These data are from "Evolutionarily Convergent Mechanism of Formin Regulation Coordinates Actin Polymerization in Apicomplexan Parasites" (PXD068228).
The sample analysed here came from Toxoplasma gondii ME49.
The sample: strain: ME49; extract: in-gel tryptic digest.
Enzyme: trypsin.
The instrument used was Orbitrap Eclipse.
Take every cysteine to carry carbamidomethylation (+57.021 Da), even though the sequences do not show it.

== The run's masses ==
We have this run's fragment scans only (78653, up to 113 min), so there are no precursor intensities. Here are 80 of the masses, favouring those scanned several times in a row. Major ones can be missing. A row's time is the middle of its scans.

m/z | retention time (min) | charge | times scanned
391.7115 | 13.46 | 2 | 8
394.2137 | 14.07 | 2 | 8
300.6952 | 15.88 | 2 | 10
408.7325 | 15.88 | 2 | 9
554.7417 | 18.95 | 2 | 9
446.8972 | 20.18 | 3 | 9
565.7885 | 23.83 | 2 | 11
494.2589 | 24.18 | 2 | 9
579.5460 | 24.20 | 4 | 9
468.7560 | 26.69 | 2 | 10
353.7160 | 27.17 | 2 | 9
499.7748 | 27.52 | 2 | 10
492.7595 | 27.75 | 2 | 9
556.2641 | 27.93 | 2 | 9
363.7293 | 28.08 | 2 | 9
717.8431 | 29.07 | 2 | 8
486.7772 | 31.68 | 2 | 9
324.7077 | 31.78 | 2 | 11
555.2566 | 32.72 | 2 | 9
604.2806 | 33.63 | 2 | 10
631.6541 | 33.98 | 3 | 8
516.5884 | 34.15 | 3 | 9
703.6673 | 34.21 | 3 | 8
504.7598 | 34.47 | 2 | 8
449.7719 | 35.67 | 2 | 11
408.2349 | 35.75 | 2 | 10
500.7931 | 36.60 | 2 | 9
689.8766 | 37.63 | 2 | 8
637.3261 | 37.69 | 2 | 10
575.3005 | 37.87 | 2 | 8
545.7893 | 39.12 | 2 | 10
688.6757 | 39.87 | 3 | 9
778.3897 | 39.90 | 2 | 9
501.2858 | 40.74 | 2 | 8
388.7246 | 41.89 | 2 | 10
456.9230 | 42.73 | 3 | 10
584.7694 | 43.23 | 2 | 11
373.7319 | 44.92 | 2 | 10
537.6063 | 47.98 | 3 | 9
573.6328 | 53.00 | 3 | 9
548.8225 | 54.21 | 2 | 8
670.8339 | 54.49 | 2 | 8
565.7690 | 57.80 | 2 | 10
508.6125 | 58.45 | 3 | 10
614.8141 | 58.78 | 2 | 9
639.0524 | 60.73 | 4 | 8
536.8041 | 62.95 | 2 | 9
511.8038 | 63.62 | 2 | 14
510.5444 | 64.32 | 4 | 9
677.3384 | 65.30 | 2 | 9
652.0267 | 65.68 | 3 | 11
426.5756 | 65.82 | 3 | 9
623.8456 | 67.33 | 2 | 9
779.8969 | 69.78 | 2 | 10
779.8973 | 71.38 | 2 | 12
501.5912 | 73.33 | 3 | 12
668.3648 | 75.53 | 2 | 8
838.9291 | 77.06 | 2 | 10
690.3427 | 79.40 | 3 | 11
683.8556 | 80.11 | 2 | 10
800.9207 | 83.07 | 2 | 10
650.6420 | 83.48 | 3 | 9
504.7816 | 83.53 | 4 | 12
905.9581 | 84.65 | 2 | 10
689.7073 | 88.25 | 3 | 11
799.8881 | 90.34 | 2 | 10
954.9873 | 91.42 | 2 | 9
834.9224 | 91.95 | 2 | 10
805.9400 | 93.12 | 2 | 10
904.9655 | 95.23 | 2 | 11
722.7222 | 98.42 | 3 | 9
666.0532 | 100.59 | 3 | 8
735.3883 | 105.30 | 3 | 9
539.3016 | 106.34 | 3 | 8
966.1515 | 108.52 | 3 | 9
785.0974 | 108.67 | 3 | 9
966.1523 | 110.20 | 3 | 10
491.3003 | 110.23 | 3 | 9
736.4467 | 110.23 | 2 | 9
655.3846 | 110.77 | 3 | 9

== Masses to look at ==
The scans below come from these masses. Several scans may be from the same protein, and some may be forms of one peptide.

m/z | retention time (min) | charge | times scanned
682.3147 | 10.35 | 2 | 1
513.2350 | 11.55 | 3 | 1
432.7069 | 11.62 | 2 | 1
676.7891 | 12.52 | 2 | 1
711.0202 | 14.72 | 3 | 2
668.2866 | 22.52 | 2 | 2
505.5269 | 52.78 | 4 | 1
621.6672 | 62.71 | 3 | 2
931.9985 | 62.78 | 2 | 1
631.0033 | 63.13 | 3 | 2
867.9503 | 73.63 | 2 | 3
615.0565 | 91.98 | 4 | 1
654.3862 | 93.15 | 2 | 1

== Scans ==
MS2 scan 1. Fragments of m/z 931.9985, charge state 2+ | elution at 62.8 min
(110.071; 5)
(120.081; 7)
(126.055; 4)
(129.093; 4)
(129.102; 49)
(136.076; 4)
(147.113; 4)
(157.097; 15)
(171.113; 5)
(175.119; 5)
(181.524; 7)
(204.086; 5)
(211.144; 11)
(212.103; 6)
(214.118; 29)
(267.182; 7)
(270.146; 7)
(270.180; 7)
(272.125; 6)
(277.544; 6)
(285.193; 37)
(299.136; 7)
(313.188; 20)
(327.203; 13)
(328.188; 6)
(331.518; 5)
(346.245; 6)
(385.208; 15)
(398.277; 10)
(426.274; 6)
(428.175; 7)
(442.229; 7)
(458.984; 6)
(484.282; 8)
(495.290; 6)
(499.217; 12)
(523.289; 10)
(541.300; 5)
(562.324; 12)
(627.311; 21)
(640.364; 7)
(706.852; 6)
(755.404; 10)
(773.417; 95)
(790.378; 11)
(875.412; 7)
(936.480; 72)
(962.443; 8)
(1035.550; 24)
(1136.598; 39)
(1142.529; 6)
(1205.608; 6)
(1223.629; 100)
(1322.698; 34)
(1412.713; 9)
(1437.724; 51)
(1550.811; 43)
Interpretation: GVGVLDVSTVYPNSEAKK
Confidence: 0.99
Annotation:
- y1, 147.113
- y3, 346.245
- y5, 562.324
- y7, 773.417
- y8, 936.480
- y9, 1035.550
- y10, 1136.598
- y11, 1223.629
- y12, 1322.698
- y13, 1437.724
- y14, 1550.811
- b2, 157.097
- b3, 214.118
- b4, 313.188
- b5, 426.274
- b6, 541.300
- b7, 640.364
- y7-H2O, 755.404
- y11-H2O, 1205.608
- b6-H2O, 523.289
- a2, 129.102
- a4, 285.193
- a5, 398.277
- internal PN, 212.103
- internal GVL, 270.180
- internal PNS, 299.136
- internal VLD, 328.188
- internal GVLD, 385.208
- internal PNSEA, 499.217
- internal PNSEAK, 627.311
- imm(Y), 136.076

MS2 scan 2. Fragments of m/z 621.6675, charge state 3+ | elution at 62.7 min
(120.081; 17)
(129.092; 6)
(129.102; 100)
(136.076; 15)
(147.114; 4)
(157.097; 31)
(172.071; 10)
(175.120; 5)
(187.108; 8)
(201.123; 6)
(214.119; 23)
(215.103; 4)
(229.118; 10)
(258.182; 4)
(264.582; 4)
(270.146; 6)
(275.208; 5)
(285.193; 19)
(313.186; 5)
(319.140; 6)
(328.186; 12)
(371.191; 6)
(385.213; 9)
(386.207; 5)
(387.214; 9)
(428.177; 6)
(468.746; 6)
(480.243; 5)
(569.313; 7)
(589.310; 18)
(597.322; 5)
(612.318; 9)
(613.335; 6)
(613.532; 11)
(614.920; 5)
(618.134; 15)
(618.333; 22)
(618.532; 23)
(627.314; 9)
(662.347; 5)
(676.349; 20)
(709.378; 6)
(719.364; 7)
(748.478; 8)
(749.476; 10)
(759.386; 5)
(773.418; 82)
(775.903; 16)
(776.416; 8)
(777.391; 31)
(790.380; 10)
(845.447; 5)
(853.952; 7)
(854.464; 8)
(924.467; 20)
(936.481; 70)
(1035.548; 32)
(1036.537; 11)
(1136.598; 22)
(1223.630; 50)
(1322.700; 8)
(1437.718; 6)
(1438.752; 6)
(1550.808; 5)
Same neutral mass as scan 1, in a different charge state and at about the same time. The peaks in common include that scan's y7, y8, y9, y10, y11, y12, y13 and y14.
Interpretation: GVGVLDVSTVYPNSEAKK
Confidence: 0.99
Annotation:
- y1, 147.114
- y2, 275.208
- y7, 773.418
- y7^2+, 387.214
- y8, 936.481
- y8^2+, 468.746
- y9, 1035.548
- y10, 1136.598
- y11, 1223.630
- y11^2+, 612.318
- y12, 1322.700
- y13, 1437.718
- y13^2+, 719.364
- y14, 1550.808
- y14^2+, 775.903
- y16^2+, 853.952
- b2, 157.097
- b3, 214.119
- b4, 313.186
- y2-NH3, 258.182
- y16-NH3^2+, 845.447
- b8-H2O, 709.378
- a2, 129.102
- a4, 285.193
- internal VS, 187.108
- internal TV, 201.123
- internal DV, 215.103
- internal LD, 229.118
- internal VLD, 328.186
- internal PNSE, 428.177
- internal PNSEAK, 627.314
- imm(Y), 136.076

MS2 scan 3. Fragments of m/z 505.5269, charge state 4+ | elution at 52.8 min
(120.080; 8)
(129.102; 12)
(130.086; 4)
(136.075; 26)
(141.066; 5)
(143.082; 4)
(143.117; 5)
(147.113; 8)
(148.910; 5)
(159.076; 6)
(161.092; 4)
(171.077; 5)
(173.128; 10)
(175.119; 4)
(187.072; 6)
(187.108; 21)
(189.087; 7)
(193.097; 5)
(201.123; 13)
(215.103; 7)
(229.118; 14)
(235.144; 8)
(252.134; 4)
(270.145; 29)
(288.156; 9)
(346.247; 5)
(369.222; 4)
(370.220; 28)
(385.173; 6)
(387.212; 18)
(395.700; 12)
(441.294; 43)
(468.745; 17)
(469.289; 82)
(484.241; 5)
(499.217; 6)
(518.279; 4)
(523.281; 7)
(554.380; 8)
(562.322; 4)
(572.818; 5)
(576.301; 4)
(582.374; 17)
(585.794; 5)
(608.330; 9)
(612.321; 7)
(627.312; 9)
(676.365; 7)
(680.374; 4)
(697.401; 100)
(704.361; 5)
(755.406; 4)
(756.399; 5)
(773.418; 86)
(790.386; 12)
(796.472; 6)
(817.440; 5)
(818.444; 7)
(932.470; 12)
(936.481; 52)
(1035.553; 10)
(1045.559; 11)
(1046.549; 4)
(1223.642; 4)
Compared with scan 1, the neutral mass is about 156.10 Da heavier. Shared peaks include scan 1's y1, y3, y5, y7, y8, y9 and y11. Moved by the same mass: scan 1's b3 to 370.220 (b4 here), b4 to 469.289 (b5 here), b5 to 582.374 (b6 here), b6 to 697.401 (b7 here), b7 to 796.472 (b8 here).
Interpretation: RGVGVLDVSTVYPNSEAKK
Confidence: 0.99
Annotation:
- y1, 147.113
- y3, 346.247
- y5, 562.322
- y6, 676.365
- y7, 773.418
- y7^2+, 387.212
- y8, 936.481
- y8^2+, 468.745
- y9, 1035.553
- y9^2+, 518.279
- y11, 1223.642
- y11^2+, 612.321
- b4, 370.220
- b5, 469.289
- b6, 582.374
- b7, 697.401
- b8, 796.472
- y1-H2O, 129.102
- y1-NH3, 130.086
- y7-H2O, 755.406
- y7-NH3, 756.399
- b7-NH3, 680.374
- a5, 441.294
- a6, 554.380
- internal ST-CO, 161.092
- internal ST-H2O, 171.077
- internal TV-CO, 173.128
- internal VS, 187.108
- internal ST, 189.087
- internal TV, 201.123
- internal DV, 215.103
- internal LD, 229.118
- internal VST-H2O, 270.145
- internal VST, 288.156
- internal PNSEA, 499.217
- internal PNSEAK, 627.312
- imm(Y), 136.075

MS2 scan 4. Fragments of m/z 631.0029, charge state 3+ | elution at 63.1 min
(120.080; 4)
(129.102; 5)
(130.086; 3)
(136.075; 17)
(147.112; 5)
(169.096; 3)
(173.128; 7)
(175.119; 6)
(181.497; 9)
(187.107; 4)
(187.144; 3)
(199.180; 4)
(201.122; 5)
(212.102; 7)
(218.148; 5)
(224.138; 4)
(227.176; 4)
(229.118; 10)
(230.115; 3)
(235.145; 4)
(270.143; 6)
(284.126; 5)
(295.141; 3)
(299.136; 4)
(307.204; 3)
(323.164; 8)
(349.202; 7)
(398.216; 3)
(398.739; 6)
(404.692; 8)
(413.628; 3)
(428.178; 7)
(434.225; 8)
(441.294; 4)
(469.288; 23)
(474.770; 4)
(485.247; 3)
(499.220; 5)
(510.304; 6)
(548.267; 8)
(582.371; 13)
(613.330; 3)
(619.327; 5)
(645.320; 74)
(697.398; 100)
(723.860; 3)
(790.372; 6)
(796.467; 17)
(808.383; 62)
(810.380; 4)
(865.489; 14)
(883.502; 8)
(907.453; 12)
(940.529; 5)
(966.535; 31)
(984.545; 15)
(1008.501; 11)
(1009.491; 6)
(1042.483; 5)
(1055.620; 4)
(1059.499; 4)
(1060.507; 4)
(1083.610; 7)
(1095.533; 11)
Compared with scan 3, the neutral mass is about 128.09 Da lighter. Shared peaks include scan 3's b5, b6, b7, b8 and y1. Moved by the same mass, divided by the ion's charge: that scan's y3 to 218.148 (y2 here), y5 to 434.225 (y4 here), y6 to 548.267 (y5 here), y7 to 645.320 (y6 here), y7^2+ to 323.164 (y6^2+ here).
Interpretation: RGVGVLDVSTVYPNSEAK
Confidence: 0.99
Annotation:
- y1, 147.112
- y2, 218.148
- y4, 434.225
- y5, 548.267
- y6, 645.320
- y6^2+, 323.164
- y7, 808.383
- y7^2+, 404.692
- y8, 907.453
- y9, 1008.501
- y10, 1095.533
- b5, 469.288
- b5^2+, 235.145
- b6, 582.371
- b7, 697.398
- b7^2+, 349.202
- b8, 796.467
- b8^2+, 398.739
- b9, 883.502
- b10, 984.545
- b11, 1083.610
- y1-H2O, 129.102
- y1-NH3, 130.086
- y2-NH3, 201.122
- y7-H2O, 790.372
- b9-H2O, 865.489
- b10-H2O, 966.535
- a5, 441.294
- a11, 1055.620
- internal VS-H2O, 169.096
- internal VS, 187.107
- internal PN, 212.102
- internal LD, 229.118
- internal PNS, 299.136
- internal PNSE, 428.178
- imm(Y), 136.075

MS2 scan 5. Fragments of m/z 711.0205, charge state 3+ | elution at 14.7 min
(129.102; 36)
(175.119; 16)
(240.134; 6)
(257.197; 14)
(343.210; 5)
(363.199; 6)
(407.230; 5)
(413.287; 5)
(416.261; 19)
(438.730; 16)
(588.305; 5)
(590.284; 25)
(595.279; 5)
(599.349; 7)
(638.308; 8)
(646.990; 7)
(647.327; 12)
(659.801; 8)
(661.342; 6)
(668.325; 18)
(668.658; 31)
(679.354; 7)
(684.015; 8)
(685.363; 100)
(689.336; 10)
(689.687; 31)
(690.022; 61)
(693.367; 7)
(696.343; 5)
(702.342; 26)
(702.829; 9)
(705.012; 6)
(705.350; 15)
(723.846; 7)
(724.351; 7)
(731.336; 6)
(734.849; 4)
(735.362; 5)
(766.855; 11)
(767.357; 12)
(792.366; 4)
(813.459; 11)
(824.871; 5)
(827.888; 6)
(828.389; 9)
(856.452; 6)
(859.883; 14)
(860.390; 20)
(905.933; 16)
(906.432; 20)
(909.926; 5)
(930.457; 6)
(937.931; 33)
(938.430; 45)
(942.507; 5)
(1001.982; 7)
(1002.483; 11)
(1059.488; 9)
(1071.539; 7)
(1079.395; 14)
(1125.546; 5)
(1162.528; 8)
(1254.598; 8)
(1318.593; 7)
Interpretation: KKGVADAGEGM[+15.9949]EEKPGDIQR
Confidence: 0.99
Annotation:
- y1, 175.119
- y3, 416.261
- y5, 588.305
- y6, 685.363
- y7, 813.459
- y7^2+, 407.230
- y8, 942.507
- y9, 1071.539
- y11^2+, 638.308
- y12^2+, 702.829
- y13^2+, 731.336
- y14^2+, 766.855
- y16^2+, 859.883
- y18^2+, 937.931
- y19^2+, 1001.982
- y19^3+, 668.325
- b2, 257.197
- b2^2+, 129.102
- b4, 413.287
- b6, 599.349
- b9, 856.452
- b12^2+, 595.279
- b13, 1318.593
- b13^2+, 659.801
- b14^2+, 723.846
- y16-CH4SO^2+, 827.888
- b12-CH4SO, 1125.546
- b13-CH4SO, 1254.598
- b16-NH3^2+, 792.366
- b18-H2O^2+, 905.933
- b18-NH3^2+, 906.432
- precursor-CH4SO^3+, 689.687
- precursor-H2O^3+, 705.012
- precursor-NH3^3+, 705.350
- y19^3+ 13C, 668.658
- precursor-CH4SO^3+ 13C, 690.022
- b14^2+ 13C, 724.351
- y14^2+ 13C, 767.357
- y16-CH4SO^2+ 13C, 828.389
- y16^2+ 13C, 860.390
- y18^2+ 13C, 938.430
- y19^2+ 13C, 1002.483
Probable co-eluting peptide: LESTDRVEETSR (2+), giving y3 363.199, b6 702.342, b8 930.457, b9 1059.488

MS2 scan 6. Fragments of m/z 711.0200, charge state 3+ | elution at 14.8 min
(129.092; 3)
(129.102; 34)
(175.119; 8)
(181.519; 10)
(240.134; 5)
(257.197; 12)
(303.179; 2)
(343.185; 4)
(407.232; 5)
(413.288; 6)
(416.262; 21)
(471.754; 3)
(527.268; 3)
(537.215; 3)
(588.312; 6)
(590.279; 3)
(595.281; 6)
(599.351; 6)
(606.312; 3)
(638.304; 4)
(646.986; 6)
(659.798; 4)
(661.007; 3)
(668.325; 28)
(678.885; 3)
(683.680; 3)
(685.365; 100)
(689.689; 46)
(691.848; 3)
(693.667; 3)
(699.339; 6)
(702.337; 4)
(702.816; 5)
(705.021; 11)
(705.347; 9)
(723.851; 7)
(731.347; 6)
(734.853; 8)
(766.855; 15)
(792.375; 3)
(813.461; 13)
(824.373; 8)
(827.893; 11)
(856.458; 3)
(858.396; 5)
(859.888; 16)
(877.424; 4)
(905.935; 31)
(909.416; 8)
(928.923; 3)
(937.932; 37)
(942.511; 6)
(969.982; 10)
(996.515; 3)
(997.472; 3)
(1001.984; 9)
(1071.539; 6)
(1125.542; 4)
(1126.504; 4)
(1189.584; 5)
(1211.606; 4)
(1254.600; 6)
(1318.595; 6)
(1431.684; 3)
The same precursor as scan 5 and at about the same time. Recurring here: scan 5's y11^2+, y12^2+, y13^2+, y14^2+, y16^2+, y18^2+, y19^2+ and y19^3+.
Interpretation: KKGVADAGEGM[+15.9949]EEKPGDIQR
Confidence: 0.99
Annotation:
- y1, 175.119
- y2, 303.179
- y3, 416.262
- y5, 588.312
- y6, 685.365
- y6^2+, 343.185
- y7, 813.461
- y7^2+, 407.232
- y8, 942.511
- y8^2+, 471.754
- y9, 1071.539
- y11^2+, 638.304
- y12^2+, 702.816
- y13^2+, 731.347
- y14^2+, 766.855
- y15^2+, 824.373
- y16^2+, 859.888
- y17^2+, 909.416
- y18^2+, 937.932
- y19^2+, 1001.984
- y19^3+, 668.325
- b2, 257.197
- b2^2+, 129.102
- b4, 413.288
- b6, 599.351
- b9, 856.458
- b12^2+, 595.281
- b13, 1318.595
- b13^2+, 659.798
- b14^2+, 723.851
- b17^2+, 858.396
- y9-H2O^2+, 527.268
- y11-CH4SO, 1211.606
- y13-CH4SO^2+, 699.339
- y14-CH4SO^2+, 734.853
- y16-CH4SO^2+, 827.893
- y17-CH4SO^2+, 877.424
- y18-H2O^2+, 928.923
- y19-CH4SO^2+, 969.982
- b11-CH4SO, 996.515
- b13-CH4SO, 1254.600
- b16-NH3^2+, 792.375
- b18-H2O^2+, 905.935
- precursor-CH4SO^3+, 689.689
- precursor-H2O^3+, 705.021
- precursor-NH3^3+, 705.347

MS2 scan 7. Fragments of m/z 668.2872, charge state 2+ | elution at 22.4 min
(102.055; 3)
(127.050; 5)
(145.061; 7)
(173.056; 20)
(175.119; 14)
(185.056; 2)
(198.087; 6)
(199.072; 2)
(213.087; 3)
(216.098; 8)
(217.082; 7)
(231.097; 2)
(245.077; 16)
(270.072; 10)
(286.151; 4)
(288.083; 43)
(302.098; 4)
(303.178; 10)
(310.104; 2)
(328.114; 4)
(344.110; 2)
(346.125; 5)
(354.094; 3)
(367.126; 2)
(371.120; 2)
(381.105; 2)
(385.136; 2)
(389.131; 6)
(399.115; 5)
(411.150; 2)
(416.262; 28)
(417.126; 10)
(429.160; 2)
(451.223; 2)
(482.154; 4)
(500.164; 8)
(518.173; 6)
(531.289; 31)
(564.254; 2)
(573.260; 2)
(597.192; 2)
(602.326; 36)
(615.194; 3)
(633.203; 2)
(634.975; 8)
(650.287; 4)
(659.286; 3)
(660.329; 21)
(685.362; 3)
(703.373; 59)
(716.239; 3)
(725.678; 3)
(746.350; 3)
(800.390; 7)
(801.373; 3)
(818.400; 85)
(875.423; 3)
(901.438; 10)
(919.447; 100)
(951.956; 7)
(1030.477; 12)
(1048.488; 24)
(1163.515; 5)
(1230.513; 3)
Interpretation: DGDETDTADLQR
Confidence: 0.99
Annotation:
- y1, 175.119
- y2, 303.178
- y3, 416.262
- y4, 531.289
- y5, 602.326
- y6, 703.373
- y7, 818.400
- y8, 919.447
- y9, 1048.488
- y10, 1163.515
- b2, 173.056
- b3, 288.083
- b4, 417.126
- b5, 518.173
- b6, 633.203
- y2-NH3, 286.151
- y6-H2O, 685.362
- y7-H2O, 800.390
- y7-NH3, 801.373
- y8-H2O, 901.438
- y8-H2O^2+, 451.223
- y9-H2O, 1030.477
- y10-H2O^2+, 573.260
- b3-H2O, 270.072
- b4-H2O, 399.115
- b5-H2O, 500.164
- b6-H2O, 615.194
- b7-H2O, 716.239
- a2, 145.061
- a4, 389.131
- precursor-H2O^2+, 659.286
- internal TD-H2O, 199.072
- internal ET-H2O, 213.087
- internal TD, 217.082
- internal ET, 231.097
- internal DE, 245.077
- internal GDE, 302.098
- internal DET-H2O, 328.114
- internal DET, 346.125
- imm(E), 102.055

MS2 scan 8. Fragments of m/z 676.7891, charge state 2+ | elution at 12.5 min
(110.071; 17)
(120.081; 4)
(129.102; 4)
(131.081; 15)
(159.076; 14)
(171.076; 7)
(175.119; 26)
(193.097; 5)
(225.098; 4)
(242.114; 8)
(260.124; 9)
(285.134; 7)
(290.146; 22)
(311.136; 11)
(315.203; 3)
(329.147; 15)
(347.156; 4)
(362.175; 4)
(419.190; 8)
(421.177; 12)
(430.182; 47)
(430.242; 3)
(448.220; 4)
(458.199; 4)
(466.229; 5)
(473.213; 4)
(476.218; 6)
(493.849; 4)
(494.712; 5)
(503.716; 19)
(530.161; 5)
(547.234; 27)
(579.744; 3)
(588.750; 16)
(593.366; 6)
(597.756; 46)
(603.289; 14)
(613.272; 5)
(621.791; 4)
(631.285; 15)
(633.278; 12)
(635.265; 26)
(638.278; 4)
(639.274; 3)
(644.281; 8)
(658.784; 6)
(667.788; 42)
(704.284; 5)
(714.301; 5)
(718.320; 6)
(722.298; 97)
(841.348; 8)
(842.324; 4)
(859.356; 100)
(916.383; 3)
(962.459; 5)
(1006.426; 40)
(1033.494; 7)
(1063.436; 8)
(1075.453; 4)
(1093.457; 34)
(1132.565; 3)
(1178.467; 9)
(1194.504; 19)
Interpretation: SATSFHSSEEDR
Confidence: 0.99
Annotation:
- y1, 175.119
- y2, 290.146
- y3, 419.190
- y5, 635.265
- y6, 722.298
- y7, 859.356
- y7^2+, 430.182
- y8, 1006.426
- y8^2+, 503.716
- y9, 1093.457
- y9^2+, 547.234
- y10, 1194.504
- y10^2+, 597.756
- y11^2+, 633.278
- b2, 159.076
- b3, 260.124
- b4, 347.156
- b6, 631.285
- b7, 718.320
- b10, 1063.436
- b11, 1178.467
- y6-H2O, 704.284
- y7-H2O, 841.348
- y7-NH3, 842.324
- y7-H2O^2+, 421.177
- y8-H2O^2+, 494.712
- y9-H2O, 1075.453
- y10-H2O^2+, 588.750
- b3-H2O, 242.114
- b4-H2O, 329.147
- b5-H2O, 476.218
- b6-H2O, 613.272
- b9-H2O, 916.383
- a2, 131.081
- a6, 603.289
- precursor-H2O^2+, 667.788
- internal HS, 225.098
- internal FH, 285.134
- internal TSFH, 473.213
- imm(H), 110.071
- imm(F), 120.081

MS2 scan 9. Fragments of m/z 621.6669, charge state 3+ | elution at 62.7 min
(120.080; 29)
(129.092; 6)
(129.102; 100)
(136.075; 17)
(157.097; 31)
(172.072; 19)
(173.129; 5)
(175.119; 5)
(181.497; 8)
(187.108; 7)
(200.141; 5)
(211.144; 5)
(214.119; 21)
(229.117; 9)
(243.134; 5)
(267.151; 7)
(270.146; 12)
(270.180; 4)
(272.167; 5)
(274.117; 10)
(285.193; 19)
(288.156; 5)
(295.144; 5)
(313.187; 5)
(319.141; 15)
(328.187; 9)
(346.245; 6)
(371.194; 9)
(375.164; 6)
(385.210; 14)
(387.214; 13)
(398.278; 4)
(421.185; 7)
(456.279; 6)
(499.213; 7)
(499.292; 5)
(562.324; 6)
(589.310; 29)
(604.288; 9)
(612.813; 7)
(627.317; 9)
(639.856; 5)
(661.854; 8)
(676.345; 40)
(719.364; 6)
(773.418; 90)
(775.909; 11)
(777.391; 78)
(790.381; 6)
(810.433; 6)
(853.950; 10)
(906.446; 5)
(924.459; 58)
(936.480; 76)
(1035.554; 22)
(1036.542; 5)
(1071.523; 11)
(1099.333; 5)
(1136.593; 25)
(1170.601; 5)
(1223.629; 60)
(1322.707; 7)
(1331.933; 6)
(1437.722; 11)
Same precursor as scan 2 and at about the same time. Shared peaks include scan 2's y9, y10, y11, y12, y13, y13^2+, y14^2+ and y16^2+.
Interpretation: GVGVLDVSTVYPNSEAKK
Confidence: 0.99
Annotation:
- y3, 346.245
- y5, 562.324
- y7, 773.418
- y7^2+, 387.214
- y8, 936.480
- y9, 1035.554
- y10, 1136.593
- y11, 1223.629
- y12, 1322.707
- y12^2+, 661.854
- y13, 1437.722
- y13^2+, 719.364
- y14^2+, 775.909
- y16^2+, 853.950
- b2, 157.097
- b3, 214.119
- b4, 313.187
- b9-H2O, 810.433
- a2, 129.102
- a4, 285.193
- internal VS, 187.108
- internal AK, 200.141
- internal LD, 229.117
- internal VST-H2O, 270.146
- internal GVL, 270.180
- internal VST, 288.156
- internal VLD, 328.187
- internal YPN, 375.164
- internal GVLD, 385.210
- internal PNSEA, 499.213
- imm(Y), 136.075

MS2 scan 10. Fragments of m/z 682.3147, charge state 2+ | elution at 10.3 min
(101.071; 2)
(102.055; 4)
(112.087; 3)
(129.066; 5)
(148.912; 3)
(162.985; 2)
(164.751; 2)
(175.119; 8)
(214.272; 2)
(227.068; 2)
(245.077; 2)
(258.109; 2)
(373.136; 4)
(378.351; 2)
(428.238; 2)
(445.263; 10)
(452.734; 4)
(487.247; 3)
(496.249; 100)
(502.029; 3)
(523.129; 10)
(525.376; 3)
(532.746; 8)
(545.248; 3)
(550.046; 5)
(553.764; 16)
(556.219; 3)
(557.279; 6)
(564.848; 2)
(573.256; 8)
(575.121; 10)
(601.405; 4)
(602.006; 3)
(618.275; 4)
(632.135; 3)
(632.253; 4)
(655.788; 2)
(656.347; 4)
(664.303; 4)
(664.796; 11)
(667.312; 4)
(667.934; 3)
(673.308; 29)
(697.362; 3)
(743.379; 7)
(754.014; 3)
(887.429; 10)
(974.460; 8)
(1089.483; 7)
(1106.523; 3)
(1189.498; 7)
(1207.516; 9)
Interpretation: GAEDSGSSVENRR
Confidence: 0.99
Annotation:
- y1, 175.119
- y3, 445.263
- y8^2+, 452.734
- y9^2+, 496.249
- y10, 1106.523
- y10^2+, 553.764
- b2, 129.066
- b3, 258.109
- b4, 373.136
- b12, 1189.498
- y3-NH3, 428.238
- y4-NH3, 557.279
- y5-NH3, 656.347
- y6-NH3, 743.379
- y8-NH3, 887.429
- y9-NH3, 974.460
- y9-H2O^2+, 487.247
- y10-NH3, 1089.483
- y10-NH3^2+, 545.248
- a2, 101.071
- precursor-H2O^2+, 673.308
- internal ED-H2O, 227.068
- internal ED, 245.077
- imm(E), 102.055
- imm(R-NH3), 112.087

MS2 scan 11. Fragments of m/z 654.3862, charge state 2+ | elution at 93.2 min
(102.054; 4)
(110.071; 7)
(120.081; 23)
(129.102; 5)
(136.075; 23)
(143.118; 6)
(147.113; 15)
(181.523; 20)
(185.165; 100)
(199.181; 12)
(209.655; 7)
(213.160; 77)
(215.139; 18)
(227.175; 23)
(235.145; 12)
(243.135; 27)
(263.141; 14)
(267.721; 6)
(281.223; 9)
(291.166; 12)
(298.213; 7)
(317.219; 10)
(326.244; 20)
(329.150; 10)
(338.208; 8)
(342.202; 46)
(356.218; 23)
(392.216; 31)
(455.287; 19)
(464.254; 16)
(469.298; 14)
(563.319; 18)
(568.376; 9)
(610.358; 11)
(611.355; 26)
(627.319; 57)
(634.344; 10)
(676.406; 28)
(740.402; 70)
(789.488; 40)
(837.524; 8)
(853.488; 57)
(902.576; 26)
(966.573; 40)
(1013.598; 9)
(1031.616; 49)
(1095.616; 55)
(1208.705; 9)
Interpretation: VLELLLYM[+15.9949]VAK
Confidence: 0.99
Annotation:
- y1, 147.113
- y3, 317.219
- y4, 464.254
- y5, 627.319
- y6, 740.402
- y7, 853.488
- y8, 966.573
- y9, 1095.616
- y10, 1208.705
- b2, 213.160
- b3, 342.202
- b4, 455.287
- b5, 568.376
- y1-H2O, 129.102
- y5-CH4SO, 563.319
- y6-CH4SO, 676.406
- y7-CH4SO, 789.488
- y8-CH4SO, 902.576
- y9-CH4SO, 1031.616
- a2, 185.165
- internal LL-CO, 199.181
- internal LE-CO, 215.139
- internal LL, 227.175
- internal LE, 243.135
- internal LEL-H2O, 338.208
- internal LEL, 356.218
- imm(E), 102.054
- imm(Y), 136.075

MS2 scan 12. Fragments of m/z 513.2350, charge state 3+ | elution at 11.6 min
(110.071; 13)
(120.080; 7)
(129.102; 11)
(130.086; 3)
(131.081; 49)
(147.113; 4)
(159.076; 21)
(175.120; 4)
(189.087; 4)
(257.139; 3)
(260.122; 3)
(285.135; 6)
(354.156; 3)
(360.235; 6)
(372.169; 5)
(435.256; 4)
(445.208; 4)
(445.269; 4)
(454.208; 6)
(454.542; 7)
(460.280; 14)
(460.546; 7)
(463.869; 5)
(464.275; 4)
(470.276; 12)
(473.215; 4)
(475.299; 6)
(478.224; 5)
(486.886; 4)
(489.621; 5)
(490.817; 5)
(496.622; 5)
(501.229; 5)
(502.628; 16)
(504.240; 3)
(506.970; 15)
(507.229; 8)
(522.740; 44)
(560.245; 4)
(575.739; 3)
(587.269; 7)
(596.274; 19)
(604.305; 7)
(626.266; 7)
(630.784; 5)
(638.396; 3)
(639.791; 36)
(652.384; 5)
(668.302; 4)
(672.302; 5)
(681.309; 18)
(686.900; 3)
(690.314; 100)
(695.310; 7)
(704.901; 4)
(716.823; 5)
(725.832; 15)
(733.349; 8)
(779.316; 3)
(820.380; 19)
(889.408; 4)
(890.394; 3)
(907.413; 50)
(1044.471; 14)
Relative to scan 8, the neutral mass is about 185.12 Da heavier. The peaks in common include scan 8's b2 and b3. Moved by the same mass: that scan's y1 to 360.235 (y3 here), y3 to 604.305 (y5 here), y5 to 820.380 (y7 here), y6 to 907.413 (y8 here), y7 to 1044.471 (y9 here).
Interpretation: SATSFHSSEEDRGK
Confidence: 0.99
Annotation:
- y1, 147.113
- y3, 360.235
- y5, 604.305
- y6, 733.349
- y7, 820.380
- y8, 907.413
- y8^2+, 454.208
- y9, 1044.471
- y9^2+, 522.740
- y10^2+, 596.274
- y11^2+, 639.791
- y12^2+, 690.314
- y12^3+, 460.546
- y13^2+, 725.832
- b2, 159.076
- b3, 260.122
- y1-H2O, 129.102
- y1-NH3, 130.086
- y8-H2O, 889.408
- y8-NH3, 890.394
- y8-H2O^2+, 445.208
- y11-H2O^2+, 630.784
- y12-H2O^2+, 681.309
- y13-H2O^2+, 716.823
- a2, 131.081
- precursor-H2O^3+, 507.229
- internal TS, 189.087
- internal FH-CO, 257.139
- internal FH, 285.135
- internal SFH-H2O, 354.156
- internal SFH, 372.169
- internal TSFH, 473.215
- imm(H), 110.071
- imm(F), 120.080

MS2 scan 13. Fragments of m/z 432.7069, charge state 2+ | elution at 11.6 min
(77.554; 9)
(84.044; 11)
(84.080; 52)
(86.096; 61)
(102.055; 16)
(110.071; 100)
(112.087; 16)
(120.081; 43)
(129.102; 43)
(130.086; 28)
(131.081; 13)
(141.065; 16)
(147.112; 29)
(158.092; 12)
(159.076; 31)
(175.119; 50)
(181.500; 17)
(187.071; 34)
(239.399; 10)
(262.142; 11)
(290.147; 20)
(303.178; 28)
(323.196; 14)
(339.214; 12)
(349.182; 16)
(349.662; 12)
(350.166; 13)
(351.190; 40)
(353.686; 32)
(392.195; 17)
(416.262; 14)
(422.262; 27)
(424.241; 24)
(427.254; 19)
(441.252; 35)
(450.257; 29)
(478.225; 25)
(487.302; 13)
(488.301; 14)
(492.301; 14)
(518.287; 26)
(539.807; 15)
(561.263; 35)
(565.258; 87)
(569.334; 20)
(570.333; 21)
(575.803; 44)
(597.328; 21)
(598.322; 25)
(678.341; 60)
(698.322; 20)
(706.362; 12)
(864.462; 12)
Interpretation: GELSESSR
Confidence: 0.99
Annotation:
- y1, 175.119
- y3, 349.182
- y4, 478.225
- y5, 565.258
- y6, 678.341
- b2, 187.071
- y1-NH3, 158.092
- a2, 159.076
- imm(E-H2O), 84.044
- imm(L/I), 86.096
- imm(E), 102.055
- imm(R-NH3), 112.087
Probable co-eluting peptide: RGHVFHEEQR (3+), giving y2 303.178, b3 351.190, b4 450.257, y4 561.263, b5 597.328, y5 698.322

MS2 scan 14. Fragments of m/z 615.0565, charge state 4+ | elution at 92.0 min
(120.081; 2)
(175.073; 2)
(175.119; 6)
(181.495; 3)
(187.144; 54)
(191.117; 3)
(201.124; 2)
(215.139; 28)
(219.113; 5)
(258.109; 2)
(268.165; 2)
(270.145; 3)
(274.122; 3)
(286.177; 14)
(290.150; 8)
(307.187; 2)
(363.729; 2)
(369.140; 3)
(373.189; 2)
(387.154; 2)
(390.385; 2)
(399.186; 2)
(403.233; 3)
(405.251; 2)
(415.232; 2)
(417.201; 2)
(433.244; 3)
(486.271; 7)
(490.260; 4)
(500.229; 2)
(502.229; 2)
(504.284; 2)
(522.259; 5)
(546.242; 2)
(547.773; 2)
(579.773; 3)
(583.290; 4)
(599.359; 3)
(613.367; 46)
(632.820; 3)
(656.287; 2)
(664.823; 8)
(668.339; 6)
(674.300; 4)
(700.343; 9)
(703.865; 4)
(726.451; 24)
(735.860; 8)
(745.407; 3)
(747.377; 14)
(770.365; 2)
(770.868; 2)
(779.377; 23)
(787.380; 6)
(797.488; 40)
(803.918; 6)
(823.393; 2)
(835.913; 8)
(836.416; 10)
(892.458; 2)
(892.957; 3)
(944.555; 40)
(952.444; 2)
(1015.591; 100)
Interpretation: SSLEEQILSAAVADAVHEM[+15.9949]ERR
Confidence: 0.99
Annotation:
- y1, 175.119
- y8^2+, 522.259
- y9^2+, 579.773
- y11^2+, 664.823
- y12^2+, 700.343
- y13^2+, 735.860
- y14^2+, 779.377
- y15^2+, 835.913
- y16^2+, 892.458
- b2, 175.073
- b4, 417.201
- b5, 546.242
- b6, 674.300
- b7, 787.380
- y8-CH4SO^2+, 490.260
- y9-CH4SO^2+, 547.773
- y11-CH4SO^2+, 632.820
- y12-CH4SO^2+, 668.339
- y13-CH4SO^2+, 703.865
- y14-CH4SO^2+, 747.377
- y14-NH3^2+, 770.868
- y15-CH4SO^2+, 803.918
- b3-H2O, 270.145
- b4-H2O, 399.186
- b6-H2O, 656.287
- b7-NH3, 770.365
- y15^2+ 13C, 836.416
- y16^2+ 13C, 892.957
Probable co-eluting peptide: TIAFALPLVER (2+), giving b2 215.139, b3 286.177, y3 403.233, b4 433.244, b5 504.284, y5 613.367, y6 726.451, y7 797.488, y8 944.555, y9 1015.591

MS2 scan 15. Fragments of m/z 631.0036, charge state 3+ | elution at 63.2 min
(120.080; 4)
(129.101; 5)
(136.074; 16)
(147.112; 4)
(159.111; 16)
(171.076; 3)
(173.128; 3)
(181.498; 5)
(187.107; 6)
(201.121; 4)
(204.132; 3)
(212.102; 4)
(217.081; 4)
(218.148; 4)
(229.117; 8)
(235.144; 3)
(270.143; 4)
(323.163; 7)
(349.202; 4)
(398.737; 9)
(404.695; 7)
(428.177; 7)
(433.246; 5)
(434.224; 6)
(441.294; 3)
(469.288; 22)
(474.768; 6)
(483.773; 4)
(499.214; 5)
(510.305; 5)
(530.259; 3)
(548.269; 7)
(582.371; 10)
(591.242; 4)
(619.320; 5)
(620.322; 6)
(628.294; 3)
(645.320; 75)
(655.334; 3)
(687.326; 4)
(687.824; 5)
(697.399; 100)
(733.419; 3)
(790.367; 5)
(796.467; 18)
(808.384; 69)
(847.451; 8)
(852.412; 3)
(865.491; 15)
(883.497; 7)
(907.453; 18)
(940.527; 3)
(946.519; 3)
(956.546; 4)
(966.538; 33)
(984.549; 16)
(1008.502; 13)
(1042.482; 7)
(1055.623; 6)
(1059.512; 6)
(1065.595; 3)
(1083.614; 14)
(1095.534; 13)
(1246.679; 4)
Same precursor as scan 4 and at about the same time. Recurring here: scan 4's y5, y6, y6^2+, y7, y7^2+, y8, y9 and y10.
Interpretation: RGVGVLDVSTVYPNSEAK
Confidence: 0.99
Annotation:
- y1, 147.112
- y2, 218.148
- y4, 434.224
- y5, 548.269
- y6, 645.320
- y6^2+, 323.163
- y7, 808.384
- y7^2+, 404.695
- y8, 907.453
- y9, 1008.502
- y10, 1095.534
- b5, 469.288
- b5^2+, 235.144
- b6, 582.371
- b7, 697.399
- b7^2+, 349.202
- b8, 796.467
- b8^2+, 398.737
- b9, 883.497
- b10, 984.549
- b11, 1083.614
- b12, 1246.679
- y1-H2O, 129.101
- y2-NH3, 201.121
- y5-H2O, 530.259
- y6-NH3, 628.294
- y7-H2O, 790.367
- b9-H2O, 865.491
- b9-H2O^2+, 433.246
- b10-H2O, 966.538
- b10-H2O^2+, 483.773
- b11-H2O, 1065.595
- a5, 441.294
- a10, 956.546
- a11, 1055.623
- internal VS-CO, 159.111
- internal VS, 187.107
- internal PN, 212.102
- internal SE, 217.081
- internal LD, 229.117
- internal PNSE, 428.177
- internal PNSEA, 499.214
- imm(Y), 136.074

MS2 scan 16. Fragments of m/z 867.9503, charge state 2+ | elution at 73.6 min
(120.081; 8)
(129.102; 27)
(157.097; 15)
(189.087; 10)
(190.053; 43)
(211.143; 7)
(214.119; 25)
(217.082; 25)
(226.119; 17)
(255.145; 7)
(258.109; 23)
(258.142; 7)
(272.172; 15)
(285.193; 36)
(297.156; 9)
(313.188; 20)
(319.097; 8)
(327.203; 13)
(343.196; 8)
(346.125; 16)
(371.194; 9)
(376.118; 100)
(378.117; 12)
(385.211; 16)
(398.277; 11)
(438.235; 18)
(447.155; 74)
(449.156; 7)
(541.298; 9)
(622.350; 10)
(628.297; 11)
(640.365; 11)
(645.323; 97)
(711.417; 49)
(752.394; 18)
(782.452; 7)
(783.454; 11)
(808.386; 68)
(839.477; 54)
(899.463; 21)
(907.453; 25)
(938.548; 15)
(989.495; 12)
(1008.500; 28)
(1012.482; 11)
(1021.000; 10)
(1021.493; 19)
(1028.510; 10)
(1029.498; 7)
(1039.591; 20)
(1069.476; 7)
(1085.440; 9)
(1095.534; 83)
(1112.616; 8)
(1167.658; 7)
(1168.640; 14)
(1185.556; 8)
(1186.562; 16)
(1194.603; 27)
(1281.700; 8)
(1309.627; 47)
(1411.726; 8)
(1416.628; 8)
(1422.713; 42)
Relative to scan 9, the neutral mass is about 128.09 Da lighter. Recurring here: scan 9's b2, b3 and b4. Shifted by that mass: scan 9's y7 to 645.323 (y6 here), y8 to 808.386 (y7 here), y9 to 907.453 (y8 here), y10 to 1008.500 (y9 here), y11 to 1095.534 (y10 here).
Interpretation: GVGVLDVSTVYPNSEAK
Confidence: 0.99
Annotation:
- y6, 645.323
- y7, 808.386
- y8, 907.453
- y9, 1008.500
- y10, 1095.534
- y11, 1194.603
- y12, 1309.627
- y13, 1422.713
- b2, 157.097
- b3, 214.119
- b4, 313.188
- b6, 541.298
- b7, 640.365
- y6-NH3, 628.297
- y14-H2O^2+, 752.394
- a2, 129.102
- a4, 285.193
- internal ST, 189.087
- internal SE, 217.082
- internal GVLD, 385.211

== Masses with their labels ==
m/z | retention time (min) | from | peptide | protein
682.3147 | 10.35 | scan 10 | GAEDSGSSVENRR | Uncharacterized protein (S8EUV4)
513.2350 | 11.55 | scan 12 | SATSFHSSEEDRGK | Uncharacterized protein (S8EUV4)
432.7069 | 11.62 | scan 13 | GELSESSR | Uncharacterized protein (S8EUV4)
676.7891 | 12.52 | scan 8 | SATSFHSSEEDR | Uncharacterized protein (S8EUV4)
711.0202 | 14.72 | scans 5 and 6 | KKGVADAGEGM[+15.9949]EEKPGDIQR | Uncharacterized protein (S8EUV4)
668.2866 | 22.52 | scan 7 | DGDETDTADLQR | Uncharacterized protein (S8EUV4)
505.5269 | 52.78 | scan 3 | RGVGVLDVSTVYPNSEAKK | Uncharacterized protein (S8EUV4)
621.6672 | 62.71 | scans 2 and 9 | GVGVLDVSTVYPNSEAKK | Uncharacterized protein (S8EUV4)
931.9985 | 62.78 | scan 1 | GVGVLDVSTVYPNSEAKK | Uncharacterized protein (S8EUV4)
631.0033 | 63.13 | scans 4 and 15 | RGVGVLDVSTVYPNSEAK | Uncharacterized protein (S8EUV4)
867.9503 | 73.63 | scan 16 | GVGVLDVSTVYPNSEAK | Uncharacterized protein (S8EUV4)
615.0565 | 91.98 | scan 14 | SSLEEQILSAAVADAVHEM[+15.9949]ERR | Uncharacterized protein (S8EUV4)
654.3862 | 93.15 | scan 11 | VLELLLYM[+15.9949]VAK | Uncharacterized protein (S8EUV4)

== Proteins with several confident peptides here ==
- Scans 1, 2, 3, 4, 5, 6, 7, 8, 9, 10, 11, 12, 13, 14, 15 and 16: 12 peptides of Uncharacterized protein (TGME49_217680, S8EUV4). These scans cover residues 507-557, 627-648, 676-700 and 761-780 of its 2234 residues.